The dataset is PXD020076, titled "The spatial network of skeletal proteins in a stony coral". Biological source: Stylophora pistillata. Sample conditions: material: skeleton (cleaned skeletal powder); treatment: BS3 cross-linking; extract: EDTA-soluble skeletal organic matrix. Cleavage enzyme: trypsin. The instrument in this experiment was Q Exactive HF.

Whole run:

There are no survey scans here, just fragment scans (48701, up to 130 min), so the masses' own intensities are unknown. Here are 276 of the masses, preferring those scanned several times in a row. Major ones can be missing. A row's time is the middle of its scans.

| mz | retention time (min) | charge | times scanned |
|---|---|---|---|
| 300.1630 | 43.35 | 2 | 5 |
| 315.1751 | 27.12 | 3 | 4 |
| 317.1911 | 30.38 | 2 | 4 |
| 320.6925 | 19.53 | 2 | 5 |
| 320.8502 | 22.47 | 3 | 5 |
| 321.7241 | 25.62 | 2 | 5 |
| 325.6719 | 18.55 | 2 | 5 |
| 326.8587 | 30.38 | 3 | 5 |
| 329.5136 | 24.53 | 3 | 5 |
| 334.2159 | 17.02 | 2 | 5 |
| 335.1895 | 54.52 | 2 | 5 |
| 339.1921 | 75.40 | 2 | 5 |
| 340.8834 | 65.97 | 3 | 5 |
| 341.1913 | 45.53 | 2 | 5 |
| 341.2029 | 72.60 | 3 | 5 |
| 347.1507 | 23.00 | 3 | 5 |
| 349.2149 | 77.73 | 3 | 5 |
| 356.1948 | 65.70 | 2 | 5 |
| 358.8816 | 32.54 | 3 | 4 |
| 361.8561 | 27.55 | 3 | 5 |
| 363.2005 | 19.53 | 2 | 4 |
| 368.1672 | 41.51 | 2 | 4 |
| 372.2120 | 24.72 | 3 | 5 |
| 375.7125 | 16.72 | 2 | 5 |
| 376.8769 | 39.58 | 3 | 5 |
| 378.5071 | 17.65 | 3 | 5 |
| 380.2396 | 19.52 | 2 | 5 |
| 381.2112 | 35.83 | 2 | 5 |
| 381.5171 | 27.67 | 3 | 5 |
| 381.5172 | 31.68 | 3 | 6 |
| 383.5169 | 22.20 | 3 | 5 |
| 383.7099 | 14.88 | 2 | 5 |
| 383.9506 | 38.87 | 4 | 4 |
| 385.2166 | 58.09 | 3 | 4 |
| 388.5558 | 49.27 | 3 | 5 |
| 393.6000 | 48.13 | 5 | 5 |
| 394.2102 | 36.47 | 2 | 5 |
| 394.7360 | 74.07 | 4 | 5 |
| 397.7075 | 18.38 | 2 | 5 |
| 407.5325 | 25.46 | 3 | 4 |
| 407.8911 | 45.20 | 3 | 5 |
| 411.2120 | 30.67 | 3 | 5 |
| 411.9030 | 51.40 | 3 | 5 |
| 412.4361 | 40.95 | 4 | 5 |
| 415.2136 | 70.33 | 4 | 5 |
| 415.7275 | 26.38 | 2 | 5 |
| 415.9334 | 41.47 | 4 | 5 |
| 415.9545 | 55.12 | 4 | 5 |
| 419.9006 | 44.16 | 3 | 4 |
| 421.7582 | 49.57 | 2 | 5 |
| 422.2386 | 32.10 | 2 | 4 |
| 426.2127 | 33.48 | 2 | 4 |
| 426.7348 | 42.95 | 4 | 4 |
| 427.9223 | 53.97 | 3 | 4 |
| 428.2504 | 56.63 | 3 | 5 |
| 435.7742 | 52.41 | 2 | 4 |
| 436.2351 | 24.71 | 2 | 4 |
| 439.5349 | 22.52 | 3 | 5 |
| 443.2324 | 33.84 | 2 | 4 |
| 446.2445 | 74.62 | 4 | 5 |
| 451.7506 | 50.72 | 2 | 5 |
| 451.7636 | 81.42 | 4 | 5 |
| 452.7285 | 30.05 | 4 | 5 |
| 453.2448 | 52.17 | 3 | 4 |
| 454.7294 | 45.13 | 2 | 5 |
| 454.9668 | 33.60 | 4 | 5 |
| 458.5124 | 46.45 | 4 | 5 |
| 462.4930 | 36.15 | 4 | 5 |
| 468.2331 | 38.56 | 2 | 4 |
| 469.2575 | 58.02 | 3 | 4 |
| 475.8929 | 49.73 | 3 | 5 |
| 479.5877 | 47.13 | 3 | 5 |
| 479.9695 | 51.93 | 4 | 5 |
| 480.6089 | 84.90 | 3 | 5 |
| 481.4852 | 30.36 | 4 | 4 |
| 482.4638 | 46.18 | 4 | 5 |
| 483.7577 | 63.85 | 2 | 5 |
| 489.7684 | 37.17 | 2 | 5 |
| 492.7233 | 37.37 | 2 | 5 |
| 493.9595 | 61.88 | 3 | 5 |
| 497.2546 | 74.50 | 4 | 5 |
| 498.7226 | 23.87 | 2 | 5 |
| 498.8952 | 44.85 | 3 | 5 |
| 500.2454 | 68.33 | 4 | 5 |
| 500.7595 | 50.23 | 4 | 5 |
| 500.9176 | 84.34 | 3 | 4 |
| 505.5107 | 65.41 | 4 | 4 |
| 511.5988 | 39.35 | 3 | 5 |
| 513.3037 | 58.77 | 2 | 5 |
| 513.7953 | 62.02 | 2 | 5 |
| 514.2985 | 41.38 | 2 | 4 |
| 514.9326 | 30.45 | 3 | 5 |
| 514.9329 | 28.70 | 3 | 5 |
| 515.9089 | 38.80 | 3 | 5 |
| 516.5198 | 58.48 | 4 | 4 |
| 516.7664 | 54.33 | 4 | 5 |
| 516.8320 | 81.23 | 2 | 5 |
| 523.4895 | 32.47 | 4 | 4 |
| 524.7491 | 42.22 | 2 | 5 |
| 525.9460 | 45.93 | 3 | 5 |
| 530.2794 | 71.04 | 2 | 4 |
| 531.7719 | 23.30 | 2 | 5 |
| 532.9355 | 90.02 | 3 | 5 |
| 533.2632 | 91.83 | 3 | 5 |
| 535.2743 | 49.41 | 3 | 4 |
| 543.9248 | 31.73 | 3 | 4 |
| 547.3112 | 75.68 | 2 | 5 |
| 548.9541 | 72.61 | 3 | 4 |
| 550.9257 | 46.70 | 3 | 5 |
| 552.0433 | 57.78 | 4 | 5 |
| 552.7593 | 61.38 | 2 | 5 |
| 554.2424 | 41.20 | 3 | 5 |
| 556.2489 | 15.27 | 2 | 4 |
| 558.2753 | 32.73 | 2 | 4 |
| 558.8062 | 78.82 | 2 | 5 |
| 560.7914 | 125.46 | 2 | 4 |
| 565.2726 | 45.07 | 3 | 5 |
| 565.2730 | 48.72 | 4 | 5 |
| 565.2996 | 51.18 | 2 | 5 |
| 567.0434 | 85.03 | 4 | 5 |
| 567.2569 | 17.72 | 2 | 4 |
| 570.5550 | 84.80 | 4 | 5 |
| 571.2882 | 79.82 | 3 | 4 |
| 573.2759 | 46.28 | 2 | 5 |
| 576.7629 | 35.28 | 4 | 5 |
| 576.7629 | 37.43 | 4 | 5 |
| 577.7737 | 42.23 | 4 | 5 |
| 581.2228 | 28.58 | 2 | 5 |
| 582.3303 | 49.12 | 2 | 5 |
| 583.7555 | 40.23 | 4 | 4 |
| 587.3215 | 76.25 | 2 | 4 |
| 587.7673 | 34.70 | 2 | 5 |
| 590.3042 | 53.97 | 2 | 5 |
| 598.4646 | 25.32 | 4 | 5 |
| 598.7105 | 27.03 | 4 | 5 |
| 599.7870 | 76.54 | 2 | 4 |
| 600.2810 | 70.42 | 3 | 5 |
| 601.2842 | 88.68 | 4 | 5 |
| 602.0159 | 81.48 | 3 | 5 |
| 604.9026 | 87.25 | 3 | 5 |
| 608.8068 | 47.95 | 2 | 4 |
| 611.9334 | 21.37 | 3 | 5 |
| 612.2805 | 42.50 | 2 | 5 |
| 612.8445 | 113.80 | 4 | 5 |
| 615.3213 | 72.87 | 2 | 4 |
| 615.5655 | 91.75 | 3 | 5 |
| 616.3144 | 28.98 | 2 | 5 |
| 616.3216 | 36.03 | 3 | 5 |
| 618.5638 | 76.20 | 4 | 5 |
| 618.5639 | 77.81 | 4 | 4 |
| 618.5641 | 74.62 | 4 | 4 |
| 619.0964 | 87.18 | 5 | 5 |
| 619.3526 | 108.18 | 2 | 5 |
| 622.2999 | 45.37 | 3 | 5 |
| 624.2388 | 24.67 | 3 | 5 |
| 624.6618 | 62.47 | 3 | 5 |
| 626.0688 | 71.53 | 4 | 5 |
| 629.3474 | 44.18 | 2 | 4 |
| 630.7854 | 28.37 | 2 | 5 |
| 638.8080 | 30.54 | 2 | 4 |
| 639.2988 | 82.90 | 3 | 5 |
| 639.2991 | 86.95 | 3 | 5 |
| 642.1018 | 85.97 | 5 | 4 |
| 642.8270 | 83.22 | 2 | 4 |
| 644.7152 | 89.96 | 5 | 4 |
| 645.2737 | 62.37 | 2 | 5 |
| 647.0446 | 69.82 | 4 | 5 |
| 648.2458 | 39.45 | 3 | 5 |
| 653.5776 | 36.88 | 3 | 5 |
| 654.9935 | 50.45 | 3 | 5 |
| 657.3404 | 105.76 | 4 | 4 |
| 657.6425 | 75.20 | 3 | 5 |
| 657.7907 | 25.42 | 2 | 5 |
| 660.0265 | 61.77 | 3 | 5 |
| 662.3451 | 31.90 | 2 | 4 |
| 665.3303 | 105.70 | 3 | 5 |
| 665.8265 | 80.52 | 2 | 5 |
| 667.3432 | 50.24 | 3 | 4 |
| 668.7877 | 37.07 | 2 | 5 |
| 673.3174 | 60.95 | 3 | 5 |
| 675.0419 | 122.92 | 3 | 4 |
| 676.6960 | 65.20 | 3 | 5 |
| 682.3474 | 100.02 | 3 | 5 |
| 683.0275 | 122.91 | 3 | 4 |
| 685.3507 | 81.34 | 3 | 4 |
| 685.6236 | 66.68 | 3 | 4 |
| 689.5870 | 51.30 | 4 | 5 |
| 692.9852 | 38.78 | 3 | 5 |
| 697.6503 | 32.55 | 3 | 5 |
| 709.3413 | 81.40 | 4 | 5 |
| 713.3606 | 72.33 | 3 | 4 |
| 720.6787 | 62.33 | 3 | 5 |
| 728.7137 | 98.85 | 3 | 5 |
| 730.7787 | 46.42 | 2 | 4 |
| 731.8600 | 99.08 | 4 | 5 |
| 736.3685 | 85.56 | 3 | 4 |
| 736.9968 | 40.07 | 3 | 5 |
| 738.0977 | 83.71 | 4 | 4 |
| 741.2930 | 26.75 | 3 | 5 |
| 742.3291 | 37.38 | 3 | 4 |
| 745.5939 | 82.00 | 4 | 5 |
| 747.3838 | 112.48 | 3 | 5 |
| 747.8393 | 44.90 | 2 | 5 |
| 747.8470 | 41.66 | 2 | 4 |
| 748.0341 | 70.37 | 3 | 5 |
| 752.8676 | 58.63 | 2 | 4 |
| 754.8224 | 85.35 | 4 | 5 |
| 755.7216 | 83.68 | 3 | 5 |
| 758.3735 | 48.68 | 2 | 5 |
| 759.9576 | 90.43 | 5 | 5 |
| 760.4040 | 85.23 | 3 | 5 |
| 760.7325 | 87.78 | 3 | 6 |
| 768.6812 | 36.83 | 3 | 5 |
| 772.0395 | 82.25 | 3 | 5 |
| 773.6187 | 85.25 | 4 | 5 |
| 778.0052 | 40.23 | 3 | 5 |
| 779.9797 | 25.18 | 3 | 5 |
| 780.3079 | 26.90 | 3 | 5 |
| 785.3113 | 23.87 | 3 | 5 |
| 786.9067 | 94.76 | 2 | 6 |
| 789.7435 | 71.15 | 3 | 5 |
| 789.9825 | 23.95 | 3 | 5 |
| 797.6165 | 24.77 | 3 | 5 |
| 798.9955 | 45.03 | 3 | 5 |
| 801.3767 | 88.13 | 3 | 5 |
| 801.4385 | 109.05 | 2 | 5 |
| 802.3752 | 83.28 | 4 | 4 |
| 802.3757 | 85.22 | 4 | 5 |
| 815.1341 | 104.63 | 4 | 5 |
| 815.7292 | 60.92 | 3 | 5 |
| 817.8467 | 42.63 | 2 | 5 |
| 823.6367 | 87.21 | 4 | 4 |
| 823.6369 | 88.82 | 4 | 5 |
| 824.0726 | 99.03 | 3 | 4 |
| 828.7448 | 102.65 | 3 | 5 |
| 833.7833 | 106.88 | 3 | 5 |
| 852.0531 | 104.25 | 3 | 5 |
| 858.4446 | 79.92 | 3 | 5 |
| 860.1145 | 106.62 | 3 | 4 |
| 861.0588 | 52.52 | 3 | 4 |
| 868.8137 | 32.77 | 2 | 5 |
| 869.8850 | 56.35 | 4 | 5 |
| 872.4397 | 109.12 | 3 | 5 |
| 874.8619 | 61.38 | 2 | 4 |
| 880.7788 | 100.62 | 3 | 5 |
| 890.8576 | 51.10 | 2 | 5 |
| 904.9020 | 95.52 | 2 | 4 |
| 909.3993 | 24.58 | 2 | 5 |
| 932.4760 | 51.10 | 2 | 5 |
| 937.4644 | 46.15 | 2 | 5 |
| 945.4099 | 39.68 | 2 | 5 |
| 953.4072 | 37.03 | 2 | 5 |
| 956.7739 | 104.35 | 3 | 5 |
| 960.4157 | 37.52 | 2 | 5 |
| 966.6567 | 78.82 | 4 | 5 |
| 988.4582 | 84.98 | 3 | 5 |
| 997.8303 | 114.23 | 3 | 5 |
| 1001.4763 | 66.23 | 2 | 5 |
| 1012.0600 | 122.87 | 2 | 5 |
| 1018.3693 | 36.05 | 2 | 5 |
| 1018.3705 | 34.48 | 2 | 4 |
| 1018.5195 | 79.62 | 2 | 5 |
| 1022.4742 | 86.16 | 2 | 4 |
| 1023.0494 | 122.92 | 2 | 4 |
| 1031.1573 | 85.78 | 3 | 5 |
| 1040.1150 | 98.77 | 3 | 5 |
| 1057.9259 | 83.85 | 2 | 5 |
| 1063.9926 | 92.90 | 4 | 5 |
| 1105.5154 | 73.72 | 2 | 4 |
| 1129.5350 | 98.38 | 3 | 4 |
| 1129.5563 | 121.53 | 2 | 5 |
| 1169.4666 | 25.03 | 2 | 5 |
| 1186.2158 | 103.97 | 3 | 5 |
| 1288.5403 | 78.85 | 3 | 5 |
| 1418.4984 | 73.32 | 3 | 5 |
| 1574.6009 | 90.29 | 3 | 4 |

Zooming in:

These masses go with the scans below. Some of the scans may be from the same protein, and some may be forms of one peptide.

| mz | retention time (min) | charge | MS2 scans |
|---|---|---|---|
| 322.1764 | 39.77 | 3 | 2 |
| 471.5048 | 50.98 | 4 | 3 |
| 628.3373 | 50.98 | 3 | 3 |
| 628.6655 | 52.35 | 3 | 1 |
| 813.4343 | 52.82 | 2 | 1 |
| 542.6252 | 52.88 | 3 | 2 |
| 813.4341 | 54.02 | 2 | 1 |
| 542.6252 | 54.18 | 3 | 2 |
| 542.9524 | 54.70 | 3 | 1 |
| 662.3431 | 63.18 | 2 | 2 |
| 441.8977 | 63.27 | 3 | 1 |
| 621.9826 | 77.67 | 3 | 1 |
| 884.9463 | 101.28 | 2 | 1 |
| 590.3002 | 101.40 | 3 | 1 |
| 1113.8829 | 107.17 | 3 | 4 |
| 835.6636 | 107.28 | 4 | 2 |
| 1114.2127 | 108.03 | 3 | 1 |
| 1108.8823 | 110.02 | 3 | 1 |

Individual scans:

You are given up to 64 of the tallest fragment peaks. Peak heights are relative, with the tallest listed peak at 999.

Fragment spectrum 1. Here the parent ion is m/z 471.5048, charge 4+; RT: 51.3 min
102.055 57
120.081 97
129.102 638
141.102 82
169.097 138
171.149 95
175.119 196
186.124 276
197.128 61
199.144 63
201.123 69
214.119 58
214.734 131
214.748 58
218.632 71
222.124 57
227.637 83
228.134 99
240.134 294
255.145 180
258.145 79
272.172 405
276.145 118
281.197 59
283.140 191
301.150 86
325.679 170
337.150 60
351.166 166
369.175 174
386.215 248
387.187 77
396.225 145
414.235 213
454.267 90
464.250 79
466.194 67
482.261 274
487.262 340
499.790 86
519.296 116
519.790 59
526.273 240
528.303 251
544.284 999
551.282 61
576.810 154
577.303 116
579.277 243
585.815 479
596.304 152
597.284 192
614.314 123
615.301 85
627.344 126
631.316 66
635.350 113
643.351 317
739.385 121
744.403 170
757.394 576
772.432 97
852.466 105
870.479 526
Identified fragments: y(1) +R at 175.12, y(2) +P at 272.17, y(3) +N at 386.22, y(4) +T at 487.26, y(5) +G at 544.28, y(6) +V at 643.35, y(7) +N at 757.39, y(8) +L at 870.48, y(9)++ +K at 499.79, y(11)++ +GD at 585.82, y(12)++ +V at 635.35, b(2) +EK at 258.15, b(3) +E at 387.19, b(5) +LN at 614.31, y(2)-NH3 at 255.15, y(5)-H2O at 526.27, y(7)-H2O at 739.39, y(8)-H2O at 852.47, y(11)-H2O++ at 576.81, y(11)-NH3++ at 577.30, b(2)-H2O at 240.13, b(3)-H2O at 369.18, b(4)-H2O at 482.26, b(5)-H2O at 596.30, b(5)-NH3 at 597.28, a(1) at 102.06, int. NV-CO at 186.12, int. NV at 214.12, int. LN at 228.13, int. GDK at 301.15, int. GDKL at 414.24
Peptide candidates:
- EKELNVGDKLNVGTNPR - high, 99%
From: a variant or close relative of Contactin-associated protein-like 2 (Cntnap2, A0A2B4SVV2)

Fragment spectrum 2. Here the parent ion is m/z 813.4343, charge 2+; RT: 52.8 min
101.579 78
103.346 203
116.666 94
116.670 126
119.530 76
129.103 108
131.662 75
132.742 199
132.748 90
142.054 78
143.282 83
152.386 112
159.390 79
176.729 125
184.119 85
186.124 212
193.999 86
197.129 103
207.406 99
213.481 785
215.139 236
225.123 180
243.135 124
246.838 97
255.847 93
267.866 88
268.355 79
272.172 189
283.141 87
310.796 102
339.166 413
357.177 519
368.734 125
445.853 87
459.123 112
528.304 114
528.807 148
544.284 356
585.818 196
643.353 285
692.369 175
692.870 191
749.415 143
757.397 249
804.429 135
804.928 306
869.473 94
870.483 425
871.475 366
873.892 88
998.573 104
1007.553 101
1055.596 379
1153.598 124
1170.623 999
Compared with scan 1, the neutral mass is about 257.14 Da lighter. Recurring here: scan 1's y(2), y(5), y(6), y(7), y(8) and y(11)++. Moved by the same mass: scan 1's b(5) to 357.18 (b(3) here).
Identified fragments: y(2) +PR at 272.17, y(5) +GTN at 544.28, y(6) +V at 643.35, y(7) +N at 757.40, y(8) +L at 870.48, y(9) +K at 998.57, y(11) +GD at 1170.62, y(11)++ at 585.82, y(13)++ +NV at 692.37, b(2) +EL at 243.14, b(3) +N at 357.18, b(8) at 869.47, y(11)-NH3 at 1153.60, b(2)-H2O at 225.12, b(3)-H2O at 339.17, a(2) at 215.14, prec-H2O++ at 804.43, prec-NH3++ at 804.93, y(13)++ isotope at 692.87
Peptide candidates:
- ELNVGDKLNVGTNPR - fairly high, 85%
- ELNVDGKLNVGTNPR - very low, 10%
The peaks leave doubt about the order of one residue pair.
From: a variant or close relative of Contactin-associated protein-like 2 (Cntnap2, A0A2B4SVV2)

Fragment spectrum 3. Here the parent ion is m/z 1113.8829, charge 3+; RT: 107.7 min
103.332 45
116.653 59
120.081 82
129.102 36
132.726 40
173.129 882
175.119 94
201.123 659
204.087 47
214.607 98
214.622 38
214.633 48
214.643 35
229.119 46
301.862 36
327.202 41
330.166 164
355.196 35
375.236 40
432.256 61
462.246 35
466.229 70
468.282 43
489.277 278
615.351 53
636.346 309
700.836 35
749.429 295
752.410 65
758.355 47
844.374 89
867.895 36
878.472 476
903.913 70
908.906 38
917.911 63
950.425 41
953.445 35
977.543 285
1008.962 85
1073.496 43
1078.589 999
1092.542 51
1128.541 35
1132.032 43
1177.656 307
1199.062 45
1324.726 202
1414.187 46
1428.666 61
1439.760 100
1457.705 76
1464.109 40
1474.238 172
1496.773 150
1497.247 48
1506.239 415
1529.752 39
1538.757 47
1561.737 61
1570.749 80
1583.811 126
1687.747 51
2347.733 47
Identified fragments: y(1) +R at 175.12, y(3) +SL at 375.24, y(4) +G at 432.26, y(5) +G at 489.28, y(6) +F at 636.35, y(7) +L at 749.43, y(8) +E at 878.47, y(9) +V at 977.54, y(10) +T at 1078.59, y(11) +V at 1177.66, y(12) +F at 1324.73, y(13) +D at 1439.76, y(14) +G at 1496.77, y(15) +S at 1583.81, b(2) +TV at 201.12, b(3) +E at 330.17, b(13) at 1457.71, y(30)-NH3++ at 1561.74, a(2) at 173.13, prec-CH4SO+++ at 1092.54, int. VE at 229.12, int. PSGL at 355.20, int. PSGLL at 468.28, int. PSGLLF at 615.35, imm F at 120.08
Peptide candidates:
- TVEPSGLLFHTQM(ox)GGGQSGDFVTVELFGGSLR - high, 99%
From: Contactin-associated protein-like 2 (Cntnap2, A0A2B4SVV2)

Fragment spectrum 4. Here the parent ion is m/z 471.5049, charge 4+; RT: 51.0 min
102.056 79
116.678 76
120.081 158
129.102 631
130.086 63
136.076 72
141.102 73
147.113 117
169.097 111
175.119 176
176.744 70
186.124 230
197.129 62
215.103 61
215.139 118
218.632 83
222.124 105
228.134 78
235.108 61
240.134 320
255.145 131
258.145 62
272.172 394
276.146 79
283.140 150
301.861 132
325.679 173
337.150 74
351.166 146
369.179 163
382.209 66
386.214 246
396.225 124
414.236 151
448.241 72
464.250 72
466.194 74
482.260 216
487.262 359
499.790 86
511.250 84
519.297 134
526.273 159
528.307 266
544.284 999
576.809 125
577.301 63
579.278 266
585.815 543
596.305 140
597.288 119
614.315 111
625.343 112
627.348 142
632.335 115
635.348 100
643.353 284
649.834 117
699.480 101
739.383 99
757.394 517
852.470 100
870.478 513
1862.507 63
Same precursor as scan 1 and at about the same time. The peaks in common include that scan's y(4), y(5), y(6), y(7), y(8), y(9)++, y(11)++ and y(12)++.
Identified fragments: y(1) +R at 175.12, y(2) +P at 272.17, y(3) +N at 386.21, y(4) +T at 487.26, y(5) +G at 544.28, y(6) +V at 643.35, y(7) +N at 757.39, y(8) +L at 870.48, y(9)++ +K at 499.79, y(11)++ +GD at 585.82, y(12)++ +V at 635.35, b(2) +EK at 258.15, b(5) +ELN at 614.32, y(2)-NH3 at 255.15, y(5)-H2O at 526.27, y(6)-H2O at 625.34, y(7)-H2O at 739.38, y(8)-H2O at 852.47, y(11)-H2O++ at 576.81, y(11)-NH3++ at 577.30, b(2)-H2O at 240.13, b(3)-H2O at 369.18, b(4)-H2O at 482.26, b(5)-H2O at 596.31, b(5)-NH3 at 597.29, a(1) at 102.06, int. LN at 228.13, int. GDKL at 414.24
Peptide candidates:
- EKELNVGDKLNVGTNPR - high, 99%
From: a variant or close relative of Contactin-associated protein-like 2 (Cntnap2, A0A2B4SVV2)

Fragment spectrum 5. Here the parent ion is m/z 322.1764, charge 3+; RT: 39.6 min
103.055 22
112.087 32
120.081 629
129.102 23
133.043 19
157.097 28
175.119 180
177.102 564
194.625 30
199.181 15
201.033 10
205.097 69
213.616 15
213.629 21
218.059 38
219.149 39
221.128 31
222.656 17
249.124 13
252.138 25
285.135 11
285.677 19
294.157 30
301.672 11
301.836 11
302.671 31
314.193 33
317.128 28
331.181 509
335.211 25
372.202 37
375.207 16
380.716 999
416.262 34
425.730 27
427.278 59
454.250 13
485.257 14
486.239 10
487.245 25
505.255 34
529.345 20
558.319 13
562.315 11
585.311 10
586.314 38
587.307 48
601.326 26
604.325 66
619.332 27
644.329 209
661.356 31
Identified fragments: y(1) +R at 175.12, y(3)++ +IR at 222.66, y(4)++ +C(cam) at 302.67, y(5) +G at 661.36, y(5)++ at 331.18, y(6)++ +V at 380.72, y(7)++ +F at 454.25, b(2) +GF at 205.10, y(2)-NH3 at 314.19, y(3)-NH3 at 427.28, y(4)-NH3 at 587.31, y(4)-NH3++ at 294.16, y(5)-NH3 at 644.33, y(6)-NH3++ at 372.20, a(2) at 177.10, int. VG-CO at 129.10, int. VG at 157.10, int. GC(cam) at 218.06, int. VGC(cam) at 317.13, int. GC(cam)IR at 487.25, imm R-NH3 at 112.09, imm F at 120.08, imm C(cam) at 133.04
Peptide candidates:
- GFVGC(cam)IRR - high, 99%
From: a variant or close relative of Contactin-associated protein-like 2 (Cntnap2, A0A2B4SVV2)

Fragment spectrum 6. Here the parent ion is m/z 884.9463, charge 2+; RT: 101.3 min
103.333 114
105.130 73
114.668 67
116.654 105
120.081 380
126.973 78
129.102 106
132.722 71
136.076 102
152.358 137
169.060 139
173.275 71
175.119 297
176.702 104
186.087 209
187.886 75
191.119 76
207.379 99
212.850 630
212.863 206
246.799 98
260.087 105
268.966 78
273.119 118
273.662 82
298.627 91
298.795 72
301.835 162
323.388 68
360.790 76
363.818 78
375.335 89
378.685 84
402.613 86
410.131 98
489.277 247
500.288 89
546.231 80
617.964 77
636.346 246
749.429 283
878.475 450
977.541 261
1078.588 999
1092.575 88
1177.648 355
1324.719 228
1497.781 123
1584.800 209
Compared with scan 3, this peptide measures about 1570.75 Da lighter. Shared peaks include that scan's y(5), y(6), y(7), y(8), y(9), y(10), y(11) and y(12).
Identified fragments: y(1) +R at 175.12, y(5) at 489.28, y(6) +F at 636.35, y(7) +L at 749.43, y(8) +E at 878.48, y(9) +V at 977.54, y(10) +T at 1078.59, y(11) +V at 1177.65, y(12) +F at 1324.72, b(2) +GQ at 186.09, b(3) +S at 273.12, b(2)-NH3 at 169.06, int. SGD at 260.09, imm F at 120.08
Peptide candidates:
- GQSGDFVTVELFGGSLR - high, 99%
From: Contactin-associated protein-like 2 (Cntnap2, A0A2B4SVV2)

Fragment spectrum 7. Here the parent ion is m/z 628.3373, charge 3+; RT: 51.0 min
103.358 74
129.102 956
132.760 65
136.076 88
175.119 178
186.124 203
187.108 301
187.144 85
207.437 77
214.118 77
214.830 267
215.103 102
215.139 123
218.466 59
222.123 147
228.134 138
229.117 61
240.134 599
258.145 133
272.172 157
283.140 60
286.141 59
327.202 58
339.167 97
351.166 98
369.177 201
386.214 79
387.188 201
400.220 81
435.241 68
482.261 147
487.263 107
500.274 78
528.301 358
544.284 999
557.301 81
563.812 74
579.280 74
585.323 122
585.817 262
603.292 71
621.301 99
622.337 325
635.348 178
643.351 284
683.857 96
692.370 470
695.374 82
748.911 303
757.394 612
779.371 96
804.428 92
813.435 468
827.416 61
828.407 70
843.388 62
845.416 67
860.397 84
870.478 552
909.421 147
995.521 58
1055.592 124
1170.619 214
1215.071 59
Same neutral mass as scan 1, in a different charge state and at about the same time. The peaks in common include scan 1's y(3), y(4), y(5), y(6), y(7), y(8), y(11)++ and y(12)++.
Identified fragments: y(1) +R at 175.12, y(2) +P at 272.17, y(3) +N at 386.21, y(4) +T at 487.26, y(5) +G at 544.28, y(6) +V at 643.35, y(7) +N at 757.39, y(8) +L at 870.48, y(10)++ +DK at 557.30, y(11) +G at 1170.62, y(11)++ at 585.82, y(12)++ +V at 635.35, y(13)++ +N at 692.37, y(14)++ +L at 748.91, y(15)++ +E at 813.44, y(16)+++ +K at 585.32, b(2) +EK at 258.15, b(3) +E at 387.19, b(4) +L at 500.27, b(10)++ at 563.81, y(13)-NH3++ at 683.86, y(15)-H2O++ at 804.43, b(2)-H2O at 240.13, b(3)-H2O at 369.18, b(4)-H2O at 482.26, b(6)-H2O at 695.37, b(9)-H2O at 995.52, prec-H2O+++ at 622.34, int. NV-CO at 186.12, int. NV at 214.12, int. LN at 228.13, int. LNV at 327.20, int. VGDK at 400.22
Peptide candidates:
- EKELNVGDKLNVGTNPR - high, 99%
From: a variant or close relative of Contactin-associated protein-like 2 (Cntnap2, A0A2B4SVV2)

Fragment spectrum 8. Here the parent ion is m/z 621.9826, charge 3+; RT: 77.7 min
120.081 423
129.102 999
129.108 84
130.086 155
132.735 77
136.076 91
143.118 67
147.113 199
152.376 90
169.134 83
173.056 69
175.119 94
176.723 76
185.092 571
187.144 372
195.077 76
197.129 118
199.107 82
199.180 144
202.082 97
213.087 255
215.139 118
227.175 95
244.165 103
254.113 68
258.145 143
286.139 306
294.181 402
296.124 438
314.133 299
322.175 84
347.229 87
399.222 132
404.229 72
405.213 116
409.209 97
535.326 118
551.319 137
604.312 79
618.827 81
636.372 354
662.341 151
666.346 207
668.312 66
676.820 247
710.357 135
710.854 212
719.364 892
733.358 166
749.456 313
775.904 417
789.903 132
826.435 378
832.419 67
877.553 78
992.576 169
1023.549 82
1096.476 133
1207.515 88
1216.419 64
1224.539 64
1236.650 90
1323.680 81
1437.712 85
Identified fragments: y(1) +K at 147.11, y(2) +F at 294.18, y(4) +LQ at 535.33, y(5) +T at 636.37, y(6) +L at 749.46, y(7) +K at 877.55, y(8) +D at 992.58, y(10) +DE at 1236.65, y(10)++ at 618.83, y(11) +S at 1323.68, y(11)++ at 662.34, y(12) +N at 1437.71, y(12)++ at 719.36, y(13)++ +I at 775.90, y(14)++ +T at 826.44, b(2) +DP at 213.09, b(3) +T at 314.13, y(1)-H2O at 129.10, y(1)-NH3 at 130.09, y(3)-H2O at 404.23, y(3)-NH3 at 405.21, y(12)-H2O++ at 710.36, y(12)-NH3++ at 710.85, b(2)-H2O at 195.08, b(3)-H2O at 296.12, b(4)-H2O at 409.21, a(2) at 185.09, a(3) at 286.14, int. TI-CO at 187.14, int. TI-H2O at 197.13, int. PT at 199.11, int. NS at 202.08, int. TI at 215.14, imm F at 120.08
Peptide candidates:
- DPTINSDEDKLTLQFK - high, 99%
From: Contactin-associated protein-like 2 (Cntnap2, A0A2B4SVV2)

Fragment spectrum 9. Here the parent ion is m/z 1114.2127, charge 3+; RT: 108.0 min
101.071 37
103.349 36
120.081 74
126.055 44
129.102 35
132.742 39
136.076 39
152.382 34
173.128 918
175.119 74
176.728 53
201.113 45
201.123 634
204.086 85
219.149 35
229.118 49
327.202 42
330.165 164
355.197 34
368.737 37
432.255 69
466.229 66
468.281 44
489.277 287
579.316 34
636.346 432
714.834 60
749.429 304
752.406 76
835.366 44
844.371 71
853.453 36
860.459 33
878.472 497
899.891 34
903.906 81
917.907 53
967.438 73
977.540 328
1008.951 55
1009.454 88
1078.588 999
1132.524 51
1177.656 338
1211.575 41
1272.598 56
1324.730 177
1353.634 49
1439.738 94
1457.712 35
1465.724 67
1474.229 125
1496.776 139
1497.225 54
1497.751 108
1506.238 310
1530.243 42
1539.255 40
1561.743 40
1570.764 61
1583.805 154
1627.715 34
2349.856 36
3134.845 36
Compared with scan 3, this peptide measures about 0.99 Da heavier. The peaks in common include scan 3's y(7), y(8), y(9), y(10), y(11), y(12), y(14) and y(15).
Identified fragments: y(1) +R at 175.12, y(4) +GSL at 432.26, y(5) +G at 489.28, y(6) +F at 636.35, y(7) +L at 749.43, y(8) +E at 878.47, y(9) +V at 977.54, y(10) +T at 1078.59, y(11) +V at 1177.66, y(12) +F at 1324.73, y(14) +GD at 1496.78, y(15) +S at 1583.81, y(24)++ at 1272.60, y(29)++ at 1506.24, y(30)++ +E at 1570.76, b(2) +TV at 201.12, b(3) +E at 330.17, b(13) at 1457.71, b(20)++ at 1008.95, y(8)-H2O at 860.46, y(29)-CH4SO++ at 1474.23, y(29)-H2O++ at 1497.23, y(30)-H2O++ at 1561.74, a(2) at 173.13, int. VE at 229.12, int. PSGL at 355.20, int. PSGLL at 468.28, imm Q at 101.07, imm F at 120.08, b(20)++ isotope at 1009.45
Peptide candidates:
- TVEPSGLLFHTQM(ox)GGGQ(deam)SGDFVTVELFGGSLR - low, 60%
- TVEPSGLLFHTQ(deam)M(ox)GGGQSGDFVTVELFGGSLR - very low, 30%
The site of the modification is ambiguous.
From: Contactin-associated protein-like 2 (Cntnap2, A0A2B4SVV2)

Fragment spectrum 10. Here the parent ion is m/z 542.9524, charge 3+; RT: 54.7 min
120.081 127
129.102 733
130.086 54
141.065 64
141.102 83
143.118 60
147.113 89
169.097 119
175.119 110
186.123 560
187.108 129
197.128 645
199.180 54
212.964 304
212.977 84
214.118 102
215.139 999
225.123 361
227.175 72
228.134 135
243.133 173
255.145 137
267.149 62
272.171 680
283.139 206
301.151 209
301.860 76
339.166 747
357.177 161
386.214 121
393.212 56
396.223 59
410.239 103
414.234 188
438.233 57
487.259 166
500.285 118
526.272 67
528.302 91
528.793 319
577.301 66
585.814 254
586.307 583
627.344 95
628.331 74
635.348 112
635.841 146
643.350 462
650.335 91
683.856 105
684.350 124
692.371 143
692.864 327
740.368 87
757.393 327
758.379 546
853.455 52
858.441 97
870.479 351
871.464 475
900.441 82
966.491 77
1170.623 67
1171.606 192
Compared with scan 2, the neutral mass is about 0.98 Da heavier. The peaks in common include scan 2's b(2), b(3), y(2) and y(6). Moved by the same mass, divided by the ion's charge: scan 2's y(7) to 758.38, y(8) to 871.46, y(11) to 1171.61, y(11)++ to 586.31, y(13)++ to 692.86.
Identified fragments: y(1) +R at 175.12, y(2) +P at 272.17, y(3) +N at 386.21, y(4) +T at 487.26, y(6) +VG at 643.35, y(7) +N(deam) at 758.38, y(8) +L at 871.46, y(9)++ +K at 500.29, y(11) +GD at 1171.61, y(11)++ at 586.31, y(12)++ +V at 635.84, y(13)++ +N at 692.86, b(2) +EL at 243.13, b(3) +N at 357.18, y(2)-NH3 at 255.15, y(5)-H2O at 526.27, y(7)-H2O at 740.37, y(8)-H2O at 853.46, y(11)-H2O++ at 577.30, y(13)-H2O++ at 683.86, y(13)-NH3++ at 684.35, b(2)-H2O at 225.12, b(3)-H2O at 339.17, b(4)-H2O at 438.23, b(9)-H2O at 966.49, a(2) at 215.14, int. NV-CO at 186.12, int. NV at 214.12, int. LN at 228.13, int. GDK at 301.15, int. GDKL at 414.23
Peptide candidates:
- ELNVGDKLN(deam)VGTNPR - high, 98%
From: a variant or close relative of Contactin-associated protein-like 2 (Cntnap2, A0A2B4SVV2)

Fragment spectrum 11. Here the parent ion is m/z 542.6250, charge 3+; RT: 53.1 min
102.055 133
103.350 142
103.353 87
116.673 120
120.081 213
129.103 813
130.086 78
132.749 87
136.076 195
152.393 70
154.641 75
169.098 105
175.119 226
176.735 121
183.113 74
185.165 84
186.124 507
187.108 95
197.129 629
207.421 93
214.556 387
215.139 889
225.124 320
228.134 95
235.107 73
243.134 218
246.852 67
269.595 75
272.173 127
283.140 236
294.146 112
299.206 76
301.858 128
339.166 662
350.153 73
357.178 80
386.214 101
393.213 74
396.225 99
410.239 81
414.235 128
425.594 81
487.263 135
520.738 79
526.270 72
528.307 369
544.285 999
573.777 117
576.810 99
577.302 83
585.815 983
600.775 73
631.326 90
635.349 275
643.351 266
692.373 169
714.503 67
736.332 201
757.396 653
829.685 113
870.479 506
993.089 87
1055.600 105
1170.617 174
Same neutral mass as scan 2, at another charge and at about the same time. The peaks in common include that scan's y(2), y(5), y(6), y(7), y(8), y(11), y(11)++ and y(13)++.
Identified fragments: y(1) +R at 175.12, y(2) +P at 272.17, y(3) +N at 386.21, y(4) +T at 487.26, y(5) +G at 544.29, y(6) +V at 643.35, y(7) +N at 757.40, y(8) +L at 870.48, y(11) +GDK at 1170.62, y(11)++ at 585.82, y(12)++ +V at 635.35, y(13)++ +N at 692.37, b(2) +EL at 243.13, b(3) +N at 357.18, y(5)-H2O at 526.27, y(11)-H2O++ at 576.81, y(11)-NH3++ at 577.30, b(2)-H2O at 225.12, b(3)-H2O at 339.17, a(1) at 102.06, a(2) at 215.14, int. LN at 228.13, int. GDKL at 414.24
Peptide candidates:
- ELNVGDKLNVGTNPR - high, 98%
From: a variant or close relative of Contactin-associated protein-like 2 (Cntnap2, A0A2B4SVV2)

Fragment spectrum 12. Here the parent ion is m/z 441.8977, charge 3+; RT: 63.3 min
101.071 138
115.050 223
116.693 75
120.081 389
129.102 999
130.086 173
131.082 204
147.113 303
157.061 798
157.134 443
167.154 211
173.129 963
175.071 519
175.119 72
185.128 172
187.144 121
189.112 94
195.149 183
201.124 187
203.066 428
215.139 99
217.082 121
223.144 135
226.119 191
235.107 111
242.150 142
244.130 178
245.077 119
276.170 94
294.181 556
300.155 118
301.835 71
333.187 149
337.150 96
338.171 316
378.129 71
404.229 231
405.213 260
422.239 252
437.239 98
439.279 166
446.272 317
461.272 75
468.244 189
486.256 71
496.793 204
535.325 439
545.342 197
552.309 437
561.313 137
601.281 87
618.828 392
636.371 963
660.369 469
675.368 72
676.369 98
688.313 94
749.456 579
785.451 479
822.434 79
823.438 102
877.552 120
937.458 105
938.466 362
Against scan 8, this peptide measures about 540.25 Da lighter. The peaks in common include that scan's y(1), y(2), y(4), y(5), y(6), y(7) and y(10)++.
Identified fragments: y(1) +K at 147.11, y(2) +F at 294.18, y(3) +Q at 422.24, y(4) +L at 535.33, y(5) +T at 636.37, y(6) +L at 749.46, y(7) +K at 877.55, y(7)++ at 439.28, y(8)++ +D at 496.79, y(9)++ +E at 561.31, y(10)++ +D at 618.83, b(2) +SD at 203.07, b(6) at 688.31, y(1)-H2O at 129.10, y(1)-NH3 at 130.09, y(2)-H2O at 276.17, y(3)-H2O at 404.23, y(3)-NH3 at 405.21, y(9)-H2O++ at 552.31, a(2) at 175.07, int. EDKL at 486.26, imm Q at 101.07, imm F at 120.08
Peptide candidates:
- SDEDKLTLQFK - high, 99%
From: Contactin-associated protein-like 2 (Cntnap2, A0A2B4SVV2)

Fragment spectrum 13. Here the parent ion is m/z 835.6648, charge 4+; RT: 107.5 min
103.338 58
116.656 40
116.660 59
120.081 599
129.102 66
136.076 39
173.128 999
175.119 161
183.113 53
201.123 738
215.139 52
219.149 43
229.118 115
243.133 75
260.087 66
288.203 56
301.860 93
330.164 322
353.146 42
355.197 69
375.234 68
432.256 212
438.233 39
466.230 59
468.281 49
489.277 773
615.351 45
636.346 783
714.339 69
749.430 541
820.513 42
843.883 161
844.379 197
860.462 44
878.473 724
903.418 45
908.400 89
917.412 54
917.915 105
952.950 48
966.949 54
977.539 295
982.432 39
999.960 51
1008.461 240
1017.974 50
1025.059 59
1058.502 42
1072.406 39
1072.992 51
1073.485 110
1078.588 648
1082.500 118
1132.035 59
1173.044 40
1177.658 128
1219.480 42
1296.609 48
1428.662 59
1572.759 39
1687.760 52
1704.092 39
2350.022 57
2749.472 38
Same neutral mass as scan 3, at another charge and at about the same time. The peaks in common include scan 3's y(4), y(5), y(6), y(7), y(8), y(9), y(10) and y(11).
Identified fragments: y(1) +R at 175.12, y(2) +L at 288.20, y(3) +S at 375.23, y(4) +G at 432.26, y(5) +G at 489.28, y(6) +F at 636.35, y(7) +L at 749.43, y(8) +E at 878.47, y(9) +V at 977.54, y(10) +T at 1078.59, y(11) +V at 1177.66, b(2) +TV at 201.12, b(3) +E at 330.16, b(20)++ at 1008.46, y(8)-H2O at 860.46, b(2)-H2O at 183.11, b(21)-H2O++ at 1072.99, b(21)-NH3++ at 1073.49, b(23)-H2O++ at 1173.04, a(2) at 173.13, int. EL-CO at 215.14, int. VE at 229.12, int. EL at 243.13, int. SGD at 260.09, int. PSGL at 355.20, int. PSGLL at 468.28, int. PSGLLF at 615.35, imm F at 120.08
Peptide candidates:
- TVEPSGLLFHTQM(ox)GGGQSGDFVTVELFGGSLR - fairly high, 90%
From: Contactin-associated protein-like 2 (Cntnap2, A0A2B4SVV2)

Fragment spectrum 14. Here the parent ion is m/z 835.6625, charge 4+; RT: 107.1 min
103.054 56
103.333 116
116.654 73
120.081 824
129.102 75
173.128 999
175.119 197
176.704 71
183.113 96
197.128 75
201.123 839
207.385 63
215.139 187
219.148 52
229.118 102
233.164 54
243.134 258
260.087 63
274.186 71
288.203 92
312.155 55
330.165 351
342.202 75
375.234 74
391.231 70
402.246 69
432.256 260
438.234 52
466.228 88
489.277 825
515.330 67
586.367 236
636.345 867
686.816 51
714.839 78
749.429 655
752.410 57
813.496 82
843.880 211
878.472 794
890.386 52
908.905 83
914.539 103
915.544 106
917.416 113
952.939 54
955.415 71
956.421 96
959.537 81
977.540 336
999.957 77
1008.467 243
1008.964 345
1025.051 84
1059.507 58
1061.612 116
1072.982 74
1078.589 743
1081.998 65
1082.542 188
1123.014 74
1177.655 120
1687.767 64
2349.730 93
Same neutral mass as scan 3, at another charge. Recurring here: scan 3's y(4), y(5), y(6), y(7), y(8), y(9), y(10) and y(11).
Identified fragments: y(1) +R at 175.12, y(2) +L at 288.20, y(3) +S at 375.23, y(4) +G at 432.26, y(5) +G at 489.28, y(6) +F at 636.35, y(7) +L at 749.43, y(8) +E at 878.47, y(9) +V at 977.54, y(10) +T at 1078.59, y(11) +V at 1177.66, b(2) +TV at 201.12, b(3) +E at 330.17, b(20)++ at 1008.47, b(21)++ +F at 1082.00, y(9)-H2O at 959.54, b(2)-H2O at 183.11, b(3)-H2O at 312.16, b(21)-H2O++ at 1072.98, b(22)-NH3++ at 1123.01, a(2) at 173.13, int. EL-CO at 215.14, int. VE at 229.12, int. EL at 243.13, int. SGD at 260.09, int. VEL at 342.20, imm F at 120.08, b(20)++ isotope at 1008.96
Peptide candidates:
- TVEPSGLLFHTQM(ox)GGGQSGDFVTVELFGGSLR - fairly high, 90%
From: Contactin-associated protein-like 2 (Cntnap2, A0A2B4SVV2)

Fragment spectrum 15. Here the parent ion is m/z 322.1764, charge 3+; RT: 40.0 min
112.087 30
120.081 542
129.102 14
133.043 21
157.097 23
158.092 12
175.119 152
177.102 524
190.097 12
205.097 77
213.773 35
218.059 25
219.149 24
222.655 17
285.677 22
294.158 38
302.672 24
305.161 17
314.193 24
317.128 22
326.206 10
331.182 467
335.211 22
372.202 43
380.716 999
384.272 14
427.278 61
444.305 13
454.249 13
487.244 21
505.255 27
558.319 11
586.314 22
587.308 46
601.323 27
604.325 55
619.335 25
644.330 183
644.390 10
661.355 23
The same precursor as scan 5 and at about the same time. The peaks in common include that scan's b(2), y(1), y(3)++, y(4)++, y(5), y(5)++, y(6)++ and y(7)++.
Identified fragments: y(1) +R at 175.12, y(3) +IR at 444.31, y(3)++ at 222.66, y(4)++ +C(cam) at 302.67, y(5) +G at 661.36, y(5)++ at 331.18, y(6)++ +V at 380.72, y(7)++ +F at 454.25, b(2) +GF at 205.10, y(1)-NH3 at 158.09, y(2)-NH3 at 314.19, y(3)-NH3 at 427.28, y(4)-NH3 at 587.31, y(4)-NH3++ at 294.16, y(5)-NH3 at 644.33, y(6)-NH3++ at 372.20, a(2) at 177.10, int. VG-CO at 129.10, int. VG at 157.10, int. GC(cam) at 218.06, int. VGC(cam) at 317.13, int. GC(cam)IR at 487.24, imm R-NH3 at 112.09, imm F at 120.08, imm C(cam) at 133.04
Peptide candidates:
- GFVGC(cam)IRR - high, 99%
From: a variant or close relative of Contactin-associated protein-like 2 (Cntnap2, A0A2B4SVV2)

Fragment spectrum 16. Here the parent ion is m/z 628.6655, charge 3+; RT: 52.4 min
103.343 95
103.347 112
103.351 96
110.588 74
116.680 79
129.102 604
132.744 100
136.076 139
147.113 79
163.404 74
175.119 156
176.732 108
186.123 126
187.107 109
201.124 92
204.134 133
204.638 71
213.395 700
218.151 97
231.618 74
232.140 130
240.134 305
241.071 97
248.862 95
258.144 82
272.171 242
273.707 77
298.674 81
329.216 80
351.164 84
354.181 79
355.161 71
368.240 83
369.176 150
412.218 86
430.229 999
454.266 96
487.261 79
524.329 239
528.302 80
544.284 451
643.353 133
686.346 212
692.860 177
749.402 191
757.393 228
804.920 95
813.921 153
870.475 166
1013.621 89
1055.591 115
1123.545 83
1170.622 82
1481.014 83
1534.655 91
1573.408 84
Relative to scan 4, the neutral mass is about 0.98 Da heavier. Shared peaks include that scan's b(2), y(1), y(2), y(4), y(5), y(6), y(7) and y(8).
Identified fragments: y(1) +R at 175.12, y(2) +P at 272.17, y(4) +TN at 487.26, y(5) +G at 544.28, y(6) +V at 643.35, y(7) +N at 757.39, y(8) +L at 870.48, y(11) +GDK at 1170.62, y(13)++ +N(deam)V at 692.86, y(14)++ +L at 749.40, y(15)++ +E at 813.92, b(2) +EK at 258.14, y(15)-H2O++ at 804.92, b(2)-H2O at 240.13, b(3)-H2O at 369.18
Peptide candidates:
- EKELN(deam)VGDKLNVGTNPR - fairly high, 95%
From: a variant or close relative of Contactin-associated protein-like 2 (Cntnap2, A0A2B4SVV2)

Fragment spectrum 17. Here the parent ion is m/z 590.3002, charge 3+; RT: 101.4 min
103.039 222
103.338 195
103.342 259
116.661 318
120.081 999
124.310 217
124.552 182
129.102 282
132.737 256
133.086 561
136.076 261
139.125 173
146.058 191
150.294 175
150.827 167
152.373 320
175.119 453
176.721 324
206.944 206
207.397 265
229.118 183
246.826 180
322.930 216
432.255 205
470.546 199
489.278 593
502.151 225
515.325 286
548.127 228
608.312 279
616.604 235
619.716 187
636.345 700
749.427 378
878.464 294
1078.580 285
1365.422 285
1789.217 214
The same neutral mass as scan 6, at another charge and at about the same time. Shared peaks include that scan's y(1), y(5), y(6), y(7), y(8) and y(10).
Identified fragments: y(1) +R at 175.12, y(4) +GSL at 432.26, y(5) +G at 489.28, y(6) +F at 636.35, y(7) +L at 749.43, y(8) +E at 878.46, y(10) +TV at 1078.58, imm F at 120.08
Peptide candidates:
- GQSGDFVTVELFGGSLR - fairly high, 90%
From: Contactin-associated protein-like 2 (Cntnap2, A0A2B4SVV2)

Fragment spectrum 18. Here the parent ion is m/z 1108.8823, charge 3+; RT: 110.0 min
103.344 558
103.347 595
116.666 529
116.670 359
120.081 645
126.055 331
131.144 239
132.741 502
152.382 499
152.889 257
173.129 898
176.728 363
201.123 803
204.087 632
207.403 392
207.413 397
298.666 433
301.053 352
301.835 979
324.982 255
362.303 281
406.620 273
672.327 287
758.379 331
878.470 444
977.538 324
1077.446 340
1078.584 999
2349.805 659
Identified fragments: y(8) at 878.47, y(9) +V at 977.54, y(10) +T at 1078.58, b(2) +TV at 201.12, a(2) at 173.13, imm F at 120.08
Peptide candidates:
- TVEPSGLLFHTQMGGGQSGDFVTVELFGGSLR as its M+1 isotope - low, 55%
From: Contactin-associated protein-like 2 (Cntnap2, A0A2B4SVV2), if the peptide is right

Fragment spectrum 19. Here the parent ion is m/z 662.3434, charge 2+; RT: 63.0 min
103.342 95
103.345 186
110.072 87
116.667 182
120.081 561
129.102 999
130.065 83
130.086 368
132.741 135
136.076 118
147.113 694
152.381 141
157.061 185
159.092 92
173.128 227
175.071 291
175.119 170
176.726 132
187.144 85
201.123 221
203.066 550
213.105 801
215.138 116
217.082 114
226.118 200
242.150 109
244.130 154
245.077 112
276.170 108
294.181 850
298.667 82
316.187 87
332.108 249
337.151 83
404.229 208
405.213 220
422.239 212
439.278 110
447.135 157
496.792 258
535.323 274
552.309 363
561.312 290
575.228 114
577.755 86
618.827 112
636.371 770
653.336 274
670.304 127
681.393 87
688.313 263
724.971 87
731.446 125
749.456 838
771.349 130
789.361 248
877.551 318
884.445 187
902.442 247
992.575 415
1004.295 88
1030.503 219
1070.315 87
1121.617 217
Same neutral mass as scan 12, in a different charge state and at about the same time. Recurring here: scan 12's y(4), y(5), y(6), y(7), y(7)++, y(8)++, y(9)++ and y(10)++.
Identified fragments: y(1) +K at 147.11, y(2) +F at 294.18, y(3) +Q at 422.24, y(4) +L at 535.32, y(5) +T at 636.37, y(6) +L at 749.46, y(7) +K at 877.55, y(7)++ at 439.28, y(8) +D at 992.58, y(8)++ at 496.79, y(9) +E at 1121.62, y(9)++ at 561.31, y(10)++ +D at 618.83, b(2) +SD at 203.07, b(3) +E at 332.11, b(4) +D at 447.14, b(5) +K at 575.23, b(6) +L at 688.31, b(7) +T at 789.36, b(8) +L at 902.44, b(9) +Q at 1030.50, y(1)-H2O at 129.10, y(1)-NH3 at 130.09, y(2)-H2O at 276.17, y(3)-H2O at 404.23, y(3)-NH3 at 405.21, y(6)-H2O at 731.45, y(9)-H2O++ at 552.31, b(6)-H2O at 670.30, b(7)-H2O at 771.35, a(2) at 175.07, prec-H2O++ at 653.34, int. LT-CO at 187.14, int. LT at 215.14, int. DE-CO at 217.08, int. LQ at 242.15, int. DK at 244.13, int. DE at 245.08, imm F at 120.08
Peptide candidates:
- SDEDKLTLQFK - high, 99%
From: Contactin-associated protein-like 2 (Cntnap2, A0A2B4SVV2)

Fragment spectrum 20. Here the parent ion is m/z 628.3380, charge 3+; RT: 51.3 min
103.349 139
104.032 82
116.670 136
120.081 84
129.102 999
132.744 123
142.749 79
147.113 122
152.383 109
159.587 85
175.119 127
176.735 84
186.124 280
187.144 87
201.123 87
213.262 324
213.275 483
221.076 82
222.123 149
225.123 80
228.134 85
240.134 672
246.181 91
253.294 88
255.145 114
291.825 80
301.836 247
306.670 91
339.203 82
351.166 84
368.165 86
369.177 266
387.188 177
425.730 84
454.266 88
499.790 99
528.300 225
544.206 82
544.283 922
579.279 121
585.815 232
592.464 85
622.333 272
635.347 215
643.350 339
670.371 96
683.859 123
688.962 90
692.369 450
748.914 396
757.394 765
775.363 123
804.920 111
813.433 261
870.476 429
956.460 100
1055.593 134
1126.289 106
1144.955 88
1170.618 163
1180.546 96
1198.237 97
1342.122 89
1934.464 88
The same neutral mass as scan 4, at another charge and at about the same time. The peaks in common include that scan's y(1), y(5), y(6), y(7), y(8), y(9)++, y(11)++ and y(12)++.
Identified fragments: y(1) +R at 175.12, y(5) at 544.28, y(6) +V at 643.35, y(7) +N at 757.39, y(8) +L at 870.48, y(9)++ +K at 499.79, y(11) +GD at 1170.62, y(11)++ at 585.82, y(12)++ +V at 635.35, y(13)++ +N at 692.37, y(14)++ +L at 748.91, y(15)++ +E at 813.43, b(3) +EKE at 387.19, b(12)++ at 670.37, y(2)-NH3 at 255.15, y(13)-NH3++ at 683.86, y(15)-NH3++ at 804.92, b(2)-H2O at 240.13, b(3)-H2O at 369.18, prec-H2O+++ at 622.33, int. LN at 228.13
Peptide candidates:
- EKELNVGDKLNVGTNPR - fairly high, 95%
- EKELNVDGKLNVGTNPR - very low, 5%
The peaks leave doubt about the order of one residue pair.
From: a variant or close relative of Contactin-associated protein-like 2 (Cntnap2, A0A2B4SVV2)

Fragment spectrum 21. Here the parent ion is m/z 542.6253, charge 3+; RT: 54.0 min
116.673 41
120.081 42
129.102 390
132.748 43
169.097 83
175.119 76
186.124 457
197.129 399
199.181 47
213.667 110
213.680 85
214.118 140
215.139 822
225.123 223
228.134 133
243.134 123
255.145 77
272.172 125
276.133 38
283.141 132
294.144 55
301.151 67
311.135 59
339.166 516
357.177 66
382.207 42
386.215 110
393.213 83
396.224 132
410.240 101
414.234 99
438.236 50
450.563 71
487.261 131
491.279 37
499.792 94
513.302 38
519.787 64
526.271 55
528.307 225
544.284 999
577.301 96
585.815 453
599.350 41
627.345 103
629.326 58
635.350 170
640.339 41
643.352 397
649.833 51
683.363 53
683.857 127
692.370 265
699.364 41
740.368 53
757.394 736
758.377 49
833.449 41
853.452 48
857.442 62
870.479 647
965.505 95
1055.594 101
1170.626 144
Same neutral mass as scan 2, at another charge. Recurring here: that scan's y(2), y(5), y(6), y(7), y(8), y(11), y(11)++ and y(13)++.
Identified fragments: y(1) +R at 175.12, y(2) +P at 272.17, y(3) +N at 386.22, y(4) +T at 487.26, y(5) +G at 544.28, y(6) +V at 643.35, y(7) +N at 757.39, y(8) +L at 870.48, y(9)++ +K at 499.79, y(11) +GD at 1170.63, y(11)++ at 585.82, y(12)++ +V at 635.35, y(13)++ +N at 692.37, b(2) +EL at 243.13, b(3) +N at 357.18, y(2)-NH3 at 255.15, y(5)-H2O at 526.27, y(7)-NH3 at 740.37, y(8)-NH3 at 853.45, y(9)-NH3++ at 491.28, y(11)-NH3++ at 577.30, y(13)-H2O++ at 683.36, y(13)-NH3++ at 683.86, b(2)-H2O at 225.12, b(3)-H2O at 339.17, b(4)-H2O at 438.24, b(9)-H2O at 965.51, a(2) at 215.14, int. NV-CO at 186.12, int. NV at 214.12, int. LN at 228.13, int. GDK at 301.15, int. GDKL at 414.23
Peptide candidates:
- ELNVGDKLNVGTNPR - high, 98%
From: a variant or close relative of Contactin-associated protein-like 2 (Cntnap2, A0A2B4SVV2)

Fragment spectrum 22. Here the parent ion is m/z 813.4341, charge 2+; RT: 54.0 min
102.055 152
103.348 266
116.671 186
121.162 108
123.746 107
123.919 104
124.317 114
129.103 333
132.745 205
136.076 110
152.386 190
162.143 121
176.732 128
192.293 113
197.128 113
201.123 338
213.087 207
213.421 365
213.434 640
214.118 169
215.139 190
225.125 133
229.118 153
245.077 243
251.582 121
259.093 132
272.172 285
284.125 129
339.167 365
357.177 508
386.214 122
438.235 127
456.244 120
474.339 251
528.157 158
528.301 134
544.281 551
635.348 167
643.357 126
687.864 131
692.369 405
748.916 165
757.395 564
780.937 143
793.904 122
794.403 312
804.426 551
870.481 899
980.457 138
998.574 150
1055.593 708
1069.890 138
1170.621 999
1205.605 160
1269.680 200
Same precursor as scan 2. Recurring here: scan 2's y(2), y(5), y(6), y(7), y(8), y(9), y(11) and y(13)++.
Identified fragments: y(2) +PR at 272.17, y(3) +N at 386.21, y(5) +GT at 544.28, y(6) +V at 643.36, y(7) +N at 757.40, y(8) +L at 870.48, y(9) +K at 998.57, y(11) +GD at 1170.62, y(12) +V at 1269.68, y(12)++ at 635.35, y(13)++ +N at 692.37, y(14)++ +L at 748.92, b(3) +ELN at 357.18, b(4) +V at 456.24, b(2)-H2O at 225.13, b(3)-H2O at 339.17, b(4)-H2O at 438.24, a(1) at 102.06, a(2) at 215.14, prec-H2O++ at 804.43, int. NV at 214.12
Peptide candidates:
- ELNVGDKLNVGTNPR - fairly high, 95%
From: a variant or close relative of Contactin-associated protein-like 2 (Cntnap2, A0A2B4SVV2)

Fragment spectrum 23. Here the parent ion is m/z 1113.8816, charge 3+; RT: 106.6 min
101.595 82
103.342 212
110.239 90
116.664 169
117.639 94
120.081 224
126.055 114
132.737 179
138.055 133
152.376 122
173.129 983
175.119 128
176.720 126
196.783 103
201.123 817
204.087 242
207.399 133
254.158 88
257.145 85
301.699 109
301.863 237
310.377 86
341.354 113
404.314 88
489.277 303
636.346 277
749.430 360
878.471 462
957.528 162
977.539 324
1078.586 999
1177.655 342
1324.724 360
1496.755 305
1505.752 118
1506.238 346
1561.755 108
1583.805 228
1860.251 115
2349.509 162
Same neutral mass as scan 14, in a different charge state and at about the same time. Shared peaks include scan 14's y(1), y(5), y(6), y(7), y(8), y(9), y(10) and y(11).
Identified fragments: y(1) +R at 175.12, y(5) at 489.28, y(6) +F at 636.35, y(7) +L at 749.43, y(8) +E at 878.47, y(9) +V at 977.54, y(10) +T at 1078.59, y(11) +V at 1177.66, y(12) +F at 1324.72, y(15) +SGD at 1583.81, b(2) +TV at 201.12, y(30)-NH3++ at 1561.76, a(2) at 173.13, imm F at 120.08
Peptide candidates:
- TVEPSGLLFHTQM(ox)GGGQSGDFVTVELFGGSLR - fairly high, 90%
From: Contactin-associated protein-like 2 (Cntnap2, A0A2B4SVV2)

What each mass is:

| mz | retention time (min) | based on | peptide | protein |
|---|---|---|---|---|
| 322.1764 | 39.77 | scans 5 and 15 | GFVGC(cam)IRR | a variant or close relative of Cntnap2 |
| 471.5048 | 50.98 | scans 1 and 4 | EKELNVGDKLNVGTNPR | a variant or close relative of Cntnap2 |
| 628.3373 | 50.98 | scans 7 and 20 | EKELNVGDKLNVGTNPR | a variant or close relative of Cntnap2 |
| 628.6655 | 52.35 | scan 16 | EKELN(deam)VGDKLNVGTNPR | a variant or close relative of Cntnap2 |
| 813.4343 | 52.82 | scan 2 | ELNVGDKLNVGTNPR | a variant or close relative of Cntnap2 |
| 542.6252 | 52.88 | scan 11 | ELNVGDKLNVGTNPR | a variant or close relative of Cntnap2 |
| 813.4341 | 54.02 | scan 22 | ELNVGDKLNVGTNPR | a variant or close relative of Cntnap2 |
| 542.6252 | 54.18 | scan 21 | ELNVGDKLNVGTNPR | a variant or close relative of Cntnap2 |
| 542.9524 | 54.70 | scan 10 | ELNVGDKLN(deam)VGTNPR | a variant or close relative of Cntnap2 |
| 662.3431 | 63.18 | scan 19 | SDEDKLTLQFK | Cntnap2 |
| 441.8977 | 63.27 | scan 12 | SDEDKLTLQFK | Cntnap2 |
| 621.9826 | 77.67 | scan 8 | DPTINSDEDKLTLQFK | Cntnap2 |
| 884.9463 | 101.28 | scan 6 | GQSGDFVTVELFGGSLR | Cntnap2 |
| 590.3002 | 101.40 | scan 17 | GQSGDFVTVELFGGSLR | Cntnap2 |
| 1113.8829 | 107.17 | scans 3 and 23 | TVEPSGLLFHTQM(ox)GGGQSGDFVTVELFGGSLR | Cntnap2 |
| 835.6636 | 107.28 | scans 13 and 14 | TVEPSGLLFHTQM(ox)GGGQSGDFVTVELFGGSLR | Cntnap2 |
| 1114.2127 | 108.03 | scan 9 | TVEPSGLLFHTQM(ox)GGGQ(deam)SGDFVTVELFGGSLR (site uncertain) | Cntnap2 |
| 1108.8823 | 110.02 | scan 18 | TVEPSGLLFHTQMGGGQSGDFVTVELFGGSLR as its M+1 isotope (uncertain) | Cntnap2, if the peptide is right |

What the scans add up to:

- Scans 1, 2, 3, 4, 5, 6, 7, 8, 9, 10, 11, 12, 13, 14, 15, 16, 17, 19, 20, 21, 22 and 23: 7 peptides of Contactin-associated protein-like 2 (Cntnap2, A0A2B4SVV2) or of its close relatives. Scan 18 may belong here too.